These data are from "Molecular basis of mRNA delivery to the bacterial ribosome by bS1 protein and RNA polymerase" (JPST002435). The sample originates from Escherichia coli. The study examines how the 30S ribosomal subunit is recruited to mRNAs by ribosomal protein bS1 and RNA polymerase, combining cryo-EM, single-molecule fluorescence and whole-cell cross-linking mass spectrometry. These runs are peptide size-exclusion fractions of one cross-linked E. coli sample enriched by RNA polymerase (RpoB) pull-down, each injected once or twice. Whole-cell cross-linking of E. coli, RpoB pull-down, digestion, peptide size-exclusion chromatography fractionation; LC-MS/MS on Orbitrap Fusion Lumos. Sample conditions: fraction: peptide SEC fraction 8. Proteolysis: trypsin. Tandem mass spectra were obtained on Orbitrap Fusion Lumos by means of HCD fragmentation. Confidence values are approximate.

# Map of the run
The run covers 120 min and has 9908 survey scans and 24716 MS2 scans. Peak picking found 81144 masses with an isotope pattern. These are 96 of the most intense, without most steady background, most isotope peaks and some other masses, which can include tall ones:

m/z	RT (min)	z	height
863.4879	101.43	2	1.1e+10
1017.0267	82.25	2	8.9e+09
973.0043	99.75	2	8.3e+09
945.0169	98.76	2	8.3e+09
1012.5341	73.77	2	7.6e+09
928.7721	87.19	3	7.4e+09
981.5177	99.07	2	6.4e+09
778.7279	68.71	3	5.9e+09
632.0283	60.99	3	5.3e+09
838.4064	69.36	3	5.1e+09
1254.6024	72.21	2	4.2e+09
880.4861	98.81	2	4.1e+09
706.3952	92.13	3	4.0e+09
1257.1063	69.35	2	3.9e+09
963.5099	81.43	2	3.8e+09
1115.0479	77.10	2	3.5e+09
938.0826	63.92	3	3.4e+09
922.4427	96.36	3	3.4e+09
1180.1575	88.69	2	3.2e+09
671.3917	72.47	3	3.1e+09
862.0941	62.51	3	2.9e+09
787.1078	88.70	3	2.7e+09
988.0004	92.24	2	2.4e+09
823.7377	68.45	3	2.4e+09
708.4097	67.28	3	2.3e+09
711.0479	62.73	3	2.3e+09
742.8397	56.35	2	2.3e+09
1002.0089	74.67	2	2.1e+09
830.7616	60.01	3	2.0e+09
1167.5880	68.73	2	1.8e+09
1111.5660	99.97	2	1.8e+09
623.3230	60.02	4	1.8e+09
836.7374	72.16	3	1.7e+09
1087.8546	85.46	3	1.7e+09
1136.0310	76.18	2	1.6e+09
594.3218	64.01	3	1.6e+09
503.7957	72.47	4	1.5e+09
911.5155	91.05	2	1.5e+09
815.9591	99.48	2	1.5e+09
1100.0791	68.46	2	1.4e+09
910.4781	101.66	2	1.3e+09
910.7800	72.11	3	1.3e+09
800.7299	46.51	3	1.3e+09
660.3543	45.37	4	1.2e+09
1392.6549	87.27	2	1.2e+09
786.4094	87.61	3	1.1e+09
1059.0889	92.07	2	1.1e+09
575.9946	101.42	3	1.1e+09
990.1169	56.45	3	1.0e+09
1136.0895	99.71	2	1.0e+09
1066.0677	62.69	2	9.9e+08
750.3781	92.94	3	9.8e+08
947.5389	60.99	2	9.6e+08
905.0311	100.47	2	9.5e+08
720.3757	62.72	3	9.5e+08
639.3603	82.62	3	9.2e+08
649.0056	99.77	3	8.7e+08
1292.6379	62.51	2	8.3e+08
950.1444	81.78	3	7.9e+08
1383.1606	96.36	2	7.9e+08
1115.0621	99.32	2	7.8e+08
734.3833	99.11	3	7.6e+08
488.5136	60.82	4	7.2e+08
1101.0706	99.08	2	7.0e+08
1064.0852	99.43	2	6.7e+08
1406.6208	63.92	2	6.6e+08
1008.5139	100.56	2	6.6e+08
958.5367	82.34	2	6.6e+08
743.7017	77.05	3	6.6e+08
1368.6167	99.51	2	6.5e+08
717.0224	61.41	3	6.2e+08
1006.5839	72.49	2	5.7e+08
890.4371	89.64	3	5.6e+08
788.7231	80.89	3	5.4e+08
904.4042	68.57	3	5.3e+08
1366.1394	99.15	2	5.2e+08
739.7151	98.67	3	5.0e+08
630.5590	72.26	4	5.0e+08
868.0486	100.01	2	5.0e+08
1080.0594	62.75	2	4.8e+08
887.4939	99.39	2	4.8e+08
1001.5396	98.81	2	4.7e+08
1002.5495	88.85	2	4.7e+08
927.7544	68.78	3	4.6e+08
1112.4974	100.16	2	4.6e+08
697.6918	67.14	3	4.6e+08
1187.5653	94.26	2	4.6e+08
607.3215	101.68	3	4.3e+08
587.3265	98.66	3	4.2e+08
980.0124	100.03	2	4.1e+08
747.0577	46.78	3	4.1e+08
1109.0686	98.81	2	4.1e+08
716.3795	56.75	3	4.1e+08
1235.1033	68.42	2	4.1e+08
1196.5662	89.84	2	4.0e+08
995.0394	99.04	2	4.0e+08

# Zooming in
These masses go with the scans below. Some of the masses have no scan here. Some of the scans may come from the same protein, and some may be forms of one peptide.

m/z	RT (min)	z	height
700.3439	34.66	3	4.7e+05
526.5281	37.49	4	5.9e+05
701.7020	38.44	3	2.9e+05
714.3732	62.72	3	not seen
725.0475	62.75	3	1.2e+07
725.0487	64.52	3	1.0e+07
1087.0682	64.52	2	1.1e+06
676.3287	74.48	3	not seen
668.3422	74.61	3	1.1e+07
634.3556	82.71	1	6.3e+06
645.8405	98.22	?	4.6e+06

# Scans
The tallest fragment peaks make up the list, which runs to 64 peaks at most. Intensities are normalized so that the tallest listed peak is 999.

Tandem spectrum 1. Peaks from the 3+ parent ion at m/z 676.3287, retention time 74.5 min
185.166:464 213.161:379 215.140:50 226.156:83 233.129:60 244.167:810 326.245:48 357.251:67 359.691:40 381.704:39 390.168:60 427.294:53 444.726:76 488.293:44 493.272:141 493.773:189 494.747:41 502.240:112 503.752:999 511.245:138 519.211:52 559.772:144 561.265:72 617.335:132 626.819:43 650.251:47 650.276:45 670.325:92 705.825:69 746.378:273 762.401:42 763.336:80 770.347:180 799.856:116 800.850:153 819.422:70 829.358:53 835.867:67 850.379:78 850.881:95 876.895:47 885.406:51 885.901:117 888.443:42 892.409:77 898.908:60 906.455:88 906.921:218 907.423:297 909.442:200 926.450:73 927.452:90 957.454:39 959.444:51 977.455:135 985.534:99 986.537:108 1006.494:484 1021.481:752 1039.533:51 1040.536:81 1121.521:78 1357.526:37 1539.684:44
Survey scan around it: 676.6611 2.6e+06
Proposed peptide: LVITPVDGSDPYEEMIPK and an aluminium ion in place of three protons (+23.958 Da), position not fixed by the fragments
How sure: probable, 90%
Matched peaks:
185.166 464 a2
213.161 379 b2
215.140 50 int IT
226.156 83 y2-H2O
233.129 60 ?
244.167 810 y2
326.245 48 b3
357.251 67 y3
359.691 40 ?
381.704 39 ?
390.168 60 int PYE
427.294 53 b4
444.726 76 ?
488.293 44 y4
493.272 141 ?
493.773 189 ?
494.747 41 y8-H2O^2
502.240 112 ?
503.752 999 y8^2
511.245 138 ?
519.211 52 int PYEE
559.772 144 ?
561.265 72 y9^2
617.335 132 y5
626.819 43 ?
650.251 47 int PYEEM
650.276 45 ?
670.325 92 precursor-H2O^3
705.825 69 ?
746.378 273 y6
762.401 42 b7
763.336 80 int PYEEMI
770.347 180 ?
799.856 116 ?
800.850 153 y14^2
819.422 70 b8
829.358 53 ?
835.867 67 ?
850.379 78 ?
850.881 95 ?
876.895 47 ?
885.406 51 ?
885.901 117 ?
888.443 42 b9-H2O
892.409 77 y7-NH3
898.908 60 y16-H2O^2
906.455 88 b9
906.921 218 ?
907.423 297 ?
909.442 200 y7
926.450 73 ?
927.452 90 ?
957.454 39 y17^2
959.444 51 ?
977.455 135 ?
985.534 99 ?
986.537 108 ?
1006.494 484 y8
1021.481 752 b10
1039.533 51 ?
1040.536 81 ?
1121.521 78 y9
1357.526 37 ?
1539.684 44 b14

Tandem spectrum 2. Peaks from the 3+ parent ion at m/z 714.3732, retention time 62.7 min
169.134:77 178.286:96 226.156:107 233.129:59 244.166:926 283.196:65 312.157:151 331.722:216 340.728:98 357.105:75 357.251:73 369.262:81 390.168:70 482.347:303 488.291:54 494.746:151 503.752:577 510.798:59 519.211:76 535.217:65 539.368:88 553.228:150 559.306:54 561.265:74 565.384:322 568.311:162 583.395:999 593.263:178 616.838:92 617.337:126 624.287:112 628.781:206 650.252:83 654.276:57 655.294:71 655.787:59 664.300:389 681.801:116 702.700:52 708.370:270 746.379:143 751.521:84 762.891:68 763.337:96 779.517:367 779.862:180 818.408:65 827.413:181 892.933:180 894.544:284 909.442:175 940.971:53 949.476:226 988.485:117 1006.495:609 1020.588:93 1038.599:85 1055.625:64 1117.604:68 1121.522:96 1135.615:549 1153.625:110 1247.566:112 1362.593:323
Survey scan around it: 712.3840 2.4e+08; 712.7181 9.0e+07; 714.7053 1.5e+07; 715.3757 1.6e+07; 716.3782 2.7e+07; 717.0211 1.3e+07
Compared with scan 1, the neutral mass is about 114.13 Da heavier. The peaks in common include scan 1's y4, y5, y6, y7, y8, y8^2, y9 and y9^2. Moved by the same mass: scan 1's b9 to 1020.588 (b10 here), b10 to 1135.615 (b11 here).
Proposed peptide: RLVITPVDGS(-18.01)DPYEEMIPK
How sure: probable, 85%
Matched peaks:
169.134 77 ?
178.286 96 ?
226.156 107 y2-H2O
233.129 59 ?
244.166 926 y2
283.196 65 b5-H2O^2
312.157 151 int PVD
331.722 216 b6-H2O^2
340.728 98 b6^2
357.105 75 int DGS(-18.01)D
357.251 73 y3
369.262 81 b3
390.168 70 int PYE
482.347 303 b4
488.291 54 y4
494.746 151 y8-H2O^2
503.752 577 y8^2
510.798 59 b10^2
519.211 76 int PYEE
535.217 65 ?
539.368 88 ?
553.228 150 int PVDGS(-18.01)D
559.306 54 b11-H2O^2
561.265 74 y9^2
565.384 322 b5-H2O
568.311 162 b11^2
583.395 999 b5
593.263 178 ?
616.838 92 b12^2
617.337 126 y5
624.287 112 y11^2
628.781 206 ?
650.252 83 int PYEEM
654.276 57 ?
655.294 71 ?
655.787 59 ?
664.300 389 ?
681.801 116 y12^2
702.700 52 ?
708.370 270 precursor-H2O^3
746.379 143 y6
751.521 84 a7
762.891 68 b14^2
763.337 96 int PYEEMI
779.517 367 b7
779.862 180 y14^2
818.408 65 b15-H2O^2
827.413 181 b15^2
892.933 180 b16^2
894.544 284 b8
909.442 175 y7
940.971 53 ?
949.476 226 b17^2
988.485 117 y8-H2O
1006.495 609 y8
1020.588 93 b10
1038.599 85 ?
1055.625 64 ?
1117.604 68 b11-H2O
1121.522 96 y9
1135.615 549 b11
1153.625 110 ?
1247.566 112 y11
1362.593 323 y12

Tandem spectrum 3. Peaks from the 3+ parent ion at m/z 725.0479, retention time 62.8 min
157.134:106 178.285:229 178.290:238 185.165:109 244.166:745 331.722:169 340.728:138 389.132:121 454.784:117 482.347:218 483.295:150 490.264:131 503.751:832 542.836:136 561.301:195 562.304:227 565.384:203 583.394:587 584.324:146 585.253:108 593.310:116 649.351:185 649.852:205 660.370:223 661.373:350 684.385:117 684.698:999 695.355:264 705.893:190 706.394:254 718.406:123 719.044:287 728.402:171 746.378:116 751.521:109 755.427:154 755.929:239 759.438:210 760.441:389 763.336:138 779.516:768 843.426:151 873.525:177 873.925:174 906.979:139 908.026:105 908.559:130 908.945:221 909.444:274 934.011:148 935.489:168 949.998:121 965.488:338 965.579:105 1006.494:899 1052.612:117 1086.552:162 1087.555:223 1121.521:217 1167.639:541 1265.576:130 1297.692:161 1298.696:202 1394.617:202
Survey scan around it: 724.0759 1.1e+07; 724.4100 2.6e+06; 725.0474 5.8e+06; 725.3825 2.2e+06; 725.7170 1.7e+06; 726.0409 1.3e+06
Proposed peptide: unassigned

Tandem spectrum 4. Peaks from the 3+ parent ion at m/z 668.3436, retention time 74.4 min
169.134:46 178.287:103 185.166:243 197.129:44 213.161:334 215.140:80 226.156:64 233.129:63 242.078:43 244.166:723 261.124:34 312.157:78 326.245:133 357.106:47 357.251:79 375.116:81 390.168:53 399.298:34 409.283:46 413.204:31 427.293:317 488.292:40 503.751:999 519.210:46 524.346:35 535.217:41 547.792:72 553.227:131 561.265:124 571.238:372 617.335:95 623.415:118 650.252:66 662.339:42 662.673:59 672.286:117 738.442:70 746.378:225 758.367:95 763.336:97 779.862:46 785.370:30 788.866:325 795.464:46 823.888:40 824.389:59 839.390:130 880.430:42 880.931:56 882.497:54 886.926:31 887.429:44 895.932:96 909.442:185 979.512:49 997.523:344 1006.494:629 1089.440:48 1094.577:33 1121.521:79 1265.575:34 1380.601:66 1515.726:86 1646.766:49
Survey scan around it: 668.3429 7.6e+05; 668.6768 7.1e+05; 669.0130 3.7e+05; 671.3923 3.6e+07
Compared with scan 1, this peptide measures about 23.96 Da lighter. Recurring here: scan 1's y4, y5, y6, y7, y8, y8^2, y9 and y9^2. Shifted by that mass: scan 1's b7 to 738.442, b8 to 795.464, b9 to 882.497, b10 to 997.523, b14 to 1515.726.
Proposed peptide: LVITPVDGSDPYEEMIPK
How sure: secure, 99%
Matched peaks:
169.134 46 int PV-CO
178.287 103 ?
185.166 243 a2
197.129 44 int PV
213.161 334 b2
215.140 80 int IT
226.156 64 y2-H2O
233.129 63 int PY-CO
242.078 43 ?
244.166 723 y2
261.124 34 int PY
312.157 78 int PVD
326.245 133 b3
357.106 47 ?
357.251 79 y3
375.116 81 int DGSD
390.168 53 int PYE
399.298 34 a4
409.283 46 b4-H2O
413.204 31 int TPVD
427.293 317 b4
488.292 40 y4
503.751 999 y8^2
519.210 46 int PYEE
524.346 35 b5
535.217 41 ?
547.792 72 ?
553.227 131 ?
561.265 124 y9^2
571.238 372 int PVDGSD
617.335 95 y5
623.415 118 b6
650.252 66 int PYEEM
662.339 42 precursor-H2O^3
662.673 59 precursor-NH3^3
672.286 117 ?
738.442 70 b7
746.378 225 y6
758.367 95 ?
763.336 97 int PYEEMI
779.862 46 y14-H2O^2
785.370 30 ?
788.866 325 y14^2
795.464 46 b8
823.888 40 ?
824.389 59 ?
839.390 130 y15^2
880.430 42 ?
880.931 56 ?
882.497 54 b9
886.926 31 y16-H2O^2
887.429 44 y16-H2O^2 iso1
895.932 96 y16^2
909.442 185 y7
979.512 49 b10-H2O
997.523 344 b10
1006.494 629 y8
1089.440 48 ?
1094.577 33 b11
1121.521 79 y9
1265.575 34 y11
1380.601 66 y12
1515.726 86 b14
1646.766 49 b15

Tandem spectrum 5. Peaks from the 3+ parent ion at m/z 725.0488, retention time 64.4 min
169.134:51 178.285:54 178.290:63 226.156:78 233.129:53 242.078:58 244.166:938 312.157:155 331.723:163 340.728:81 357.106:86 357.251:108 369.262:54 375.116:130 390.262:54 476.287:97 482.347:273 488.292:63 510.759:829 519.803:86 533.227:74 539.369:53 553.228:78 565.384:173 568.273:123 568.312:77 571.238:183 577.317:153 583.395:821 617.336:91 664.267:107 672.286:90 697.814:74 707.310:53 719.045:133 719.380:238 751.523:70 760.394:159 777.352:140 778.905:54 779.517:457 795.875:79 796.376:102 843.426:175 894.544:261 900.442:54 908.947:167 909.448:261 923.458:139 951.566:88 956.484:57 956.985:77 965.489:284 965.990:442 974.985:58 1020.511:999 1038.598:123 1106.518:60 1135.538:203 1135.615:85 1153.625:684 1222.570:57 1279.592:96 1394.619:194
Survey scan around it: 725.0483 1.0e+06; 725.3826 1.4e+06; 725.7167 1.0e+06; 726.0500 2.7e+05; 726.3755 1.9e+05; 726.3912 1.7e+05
Compared with scan 2, the neutral mass is about 32.03 Da heavier. Recurring here: scan 2's b5, b6^2, b7, b8, y2, y3, y4 and y5. Shifted by that mass, divided by the ion's charge: that scan's b14^2 to 778.905, b15^2 to 843.426, b16^2 to 908.947, b17^2 to 965.489, y11 to 1279.592.
Proposed peptide: RLVITPVDGSDPYE(+14.02)EMIPK
How sure: probable, 90%
Matched peaks:
169.134 51 ?
178.285 54 ?
178.290 63 ?
226.156 78 y2-H2O
233.129 53 ?
242.078 58 ?
244.166 938 y2
312.157 155 int PVD
331.723 163 b6-H2O^2
340.728 81 b6^2
357.106 86 ?
357.251 108 y3
369.262 54 b3
375.116 130 int DGSD
390.262 54 b7^2
476.287 97 b9^2
482.347 273 b4
488.292 63 y4
510.759 829 y8^2
519.803 86 b10^2
533.227 74 int PYE(+14.02)E
539.369 53 ?
553.228 78 ?
565.384 173 b5-H2O
568.273 123 y9^2
568.312 77 b11-H2O^2
571.238 183 int PVDGSD
577.317 153 b11^2
583.395 821 b5
617.336 91 y5
664.267 107 int PYE(+14.02)EM
672.286 90 ?
697.814 74 y12^2
707.310 53 ?
719.045 133 precursor-H2O^3
719.380 238 precursor-NH3^3
751.523 70 a7
760.394 159 y6
777.352 140 int PYE(+14.02)EMI
778.905 54 b14^2
779.517 457 b7
795.875 79 y14^2
796.376 102 y14^2 iso1
843.426 175 b15^2
894.544 261 b8
900.442 54 ?
908.947 167 b16^2
909.448 261 b16^2 iso1
923.458 139 y7
951.566 88 b9
956.484 57 b17-H2O^2
956.985 77 b17-H2O^2 iso1
965.489 284 b17^2
965.990 442 b17^2 iso1
974.985 58 ?
1020.511 999 y8
1038.598 123 b10
1106.518 60 ?
1135.538 203 y9
1135.615 85 b11-H2O
1153.625 684 b11
1222.570 57 y10
1279.592 96 y11
1394.619 194 y12

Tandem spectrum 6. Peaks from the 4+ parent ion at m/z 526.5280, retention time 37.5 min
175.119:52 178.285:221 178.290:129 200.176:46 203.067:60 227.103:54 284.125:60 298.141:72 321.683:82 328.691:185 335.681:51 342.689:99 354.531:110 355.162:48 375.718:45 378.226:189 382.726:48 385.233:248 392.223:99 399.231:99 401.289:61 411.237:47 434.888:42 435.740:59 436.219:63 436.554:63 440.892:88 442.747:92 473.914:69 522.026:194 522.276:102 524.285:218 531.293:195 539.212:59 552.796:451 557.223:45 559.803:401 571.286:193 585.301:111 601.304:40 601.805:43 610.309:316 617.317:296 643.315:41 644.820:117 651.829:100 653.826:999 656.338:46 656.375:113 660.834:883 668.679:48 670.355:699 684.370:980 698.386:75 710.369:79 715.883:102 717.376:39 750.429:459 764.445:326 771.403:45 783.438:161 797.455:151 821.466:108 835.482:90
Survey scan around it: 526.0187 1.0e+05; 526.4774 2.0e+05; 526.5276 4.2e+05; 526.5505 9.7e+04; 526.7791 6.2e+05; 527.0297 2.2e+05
Proposed peptide: none found

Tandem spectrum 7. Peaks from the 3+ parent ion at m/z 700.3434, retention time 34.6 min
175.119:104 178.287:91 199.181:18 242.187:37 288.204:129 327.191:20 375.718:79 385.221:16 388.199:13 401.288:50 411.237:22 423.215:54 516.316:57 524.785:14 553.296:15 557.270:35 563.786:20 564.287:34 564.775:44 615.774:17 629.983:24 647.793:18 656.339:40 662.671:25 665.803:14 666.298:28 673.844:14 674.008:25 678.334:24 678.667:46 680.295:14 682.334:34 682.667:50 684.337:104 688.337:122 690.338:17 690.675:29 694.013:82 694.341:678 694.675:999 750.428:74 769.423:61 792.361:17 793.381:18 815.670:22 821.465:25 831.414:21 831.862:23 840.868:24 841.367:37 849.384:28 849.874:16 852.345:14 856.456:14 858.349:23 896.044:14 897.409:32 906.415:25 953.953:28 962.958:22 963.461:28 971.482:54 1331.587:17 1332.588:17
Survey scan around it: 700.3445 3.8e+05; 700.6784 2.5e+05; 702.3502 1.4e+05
Proposed peptide: VERGDVISDGPEAPHDILR, carrying an aluminium ion in place of three protons (+23.958 Da) at an undetermined site
How sure: probable, 90%
Matched peaks:
175.119 104 y1
178.287 91 ?
199.181 18 ?
242.187 37 ?
288.204 129 y2
327.191 20 y5^2
375.718 79 y6^2
385.221 16 b3
388.199 13 ?
401.288 50 y3
411.237 22 y7^2
423.215 54 ?
516.316 57 y4
524.785 14 ?
553.296 15 ?
557.270 35 b5
563.786 20 ?
564.287 34 ?
564.775 44 y10^2
615.774 17 ?
629.983 24 ?
647.793 18 ?
656.339 40 b6
662.671 25 ?
665.803 14 y12^2
666.298 28 b13-H2O^2
673.844 14 ?
674.008 25 ?
678.334 24 ?
678.667 46 ?
680.295 14 ?
682.334 34 ?
682.667 50 ?
684.337 104 ?
688.337 122 ?
690.338 17 ?
690.675 29 ?
694.013 82 ?
694.341 678 precursor-H2O^3
694.675 999 precursor-NH3^3
750.428 74 y6
769.423 61 b7
792.361 17 b15^2
793.381 18 ?
815.670 22 ?
821.465 25 y7
831.414 21 ?
831.862 23 ?
840.868 24 b16-H2O^2
841.367 37 b16-H2O^2 iso1
849.384 28 ?
849.874 16 b16^2
852.345 14 ?
856.456 14 b8
858.349 23 ?
896.044 14 ?
897.409 32 b17-H2O^2
906.415 25 b17^2
953.953 28 b18-H2O^2
962.958 22 b18^2
963.461 28 b18^2 iso1
971.482 54 b9
1331.587 17 b13-H2O
1332.588 17 b13-H2O iso1

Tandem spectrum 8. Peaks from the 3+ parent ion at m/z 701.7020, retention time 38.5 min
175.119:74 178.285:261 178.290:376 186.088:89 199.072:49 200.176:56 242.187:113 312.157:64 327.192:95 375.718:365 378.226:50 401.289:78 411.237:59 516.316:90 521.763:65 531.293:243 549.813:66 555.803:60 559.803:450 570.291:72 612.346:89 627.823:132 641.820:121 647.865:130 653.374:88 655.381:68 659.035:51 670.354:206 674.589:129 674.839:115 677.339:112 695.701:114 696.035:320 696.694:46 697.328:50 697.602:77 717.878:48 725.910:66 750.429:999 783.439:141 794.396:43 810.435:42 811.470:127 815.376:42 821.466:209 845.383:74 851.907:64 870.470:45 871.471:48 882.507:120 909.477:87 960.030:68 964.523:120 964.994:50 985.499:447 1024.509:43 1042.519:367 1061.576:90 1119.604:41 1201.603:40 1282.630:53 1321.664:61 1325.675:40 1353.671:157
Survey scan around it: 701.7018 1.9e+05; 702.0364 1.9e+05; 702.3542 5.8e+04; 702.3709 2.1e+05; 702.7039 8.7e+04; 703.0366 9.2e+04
Proposed peptide: VE(+14.02)RGDVISDGPE(+14.02)APHDILR
How sure: uncertain, 45%
Alternatives: VER(+14.02)GDVISDGPE(+14.02)APHDILR [outside chance, 20%]; VERGD(+14.02)VISDGPE(+14.02)APHDILR [outside chance, 20%]
Matched peaks, assuming the first:
175.119 74 y1
178.285 261 ?
178.290 376 ?
186.088 89 ?
199.072 49 ?
200.176 56 ?
242.187 113 ?
312.157 64 int PE(+14.02)A
327.192 95 y5^2
375.718 365 y6^2
378.226 50 ?
401.289 78 y3
411.237 59 y7^2
516.316 90 y4
521.763 65 b10^2
531.293 243 y9^2
549.813 66 ?
555.803 60 ?
559.803 450 y10^2
570.291 72 b11^2
612.346 89 ?
627.823 132 ?
641.820 121 b12^2
647.865 130 ?
653.374 88 y5
655.381 68 ?
659.035 51 ?
670.354 206 b6
674.589 129 ?
674.839 115 ?
677.339 112 b13^2
695.701 114 precursor-H2O^3
696.035 320 ?
696.694 46 ?
697.328 50 ?
697.602 77 ?
717.878 48 ?
725.910 66 ?
750.429 999 y6
783.439 141 b7
794.396 43 b15^2
810.435 42 ?
811.470 127 ?
815.376 42 ?
821.466 209 y7
845.383 74 ?
851.907 64 b16^2
870.470 45 b8
871.471 48 b8 iso1
882.507 120 ?
909.477 87 ?
960.030 68 ?
964.523 120 y8
964.994 50 b18^2
985.499 447 b9
1024.509 43 b10-H2O
1042.519 367 b10
1061.576 90 y9
1119.604 41 ?
1201.603 40 ?
1282.630 53 b12
1321.664 61 ?
1325.675 40 a13
1353.671 157 b13

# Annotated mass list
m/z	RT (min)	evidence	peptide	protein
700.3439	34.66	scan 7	VERGDVISDGPEAPHDILR plus an aluminium ion in place of three protons (+23.958 Da), site not determined	rpoC
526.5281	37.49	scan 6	unknown	-
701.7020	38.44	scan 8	VE(+14.02)RGDVISDGPE(+14.02)APHDILR (site uncertain)	rpoC
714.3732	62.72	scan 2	RLVITPVDGS(-18.01)DPYEEMIPK	rpoC
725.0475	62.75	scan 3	unknown	-
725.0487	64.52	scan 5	RLVITPVDGSDPYE(+14.02)EMIPK	rpoC
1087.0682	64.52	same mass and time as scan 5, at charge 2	RLVITPVDGSDPYE(+14.02)EMIPK	rpoC
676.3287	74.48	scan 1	LVITPVDGSDPYEEMIPK and an aluminium ion in place of three protons (+23.958 Da), position not fixed by the fragments	rpoC
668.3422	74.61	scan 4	LVITPVDGSDPYEEMIPK	rpoC
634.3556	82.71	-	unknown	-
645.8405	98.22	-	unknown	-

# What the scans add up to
- Scans 1, 2, 4, 5, 7 and 8: 3 peptides of DNA-directed RNA polymerase subunit beta' (rpoC, P0A8T8). These scans cover residues 1174-1192 and 1204-1222 of its 1407 residues.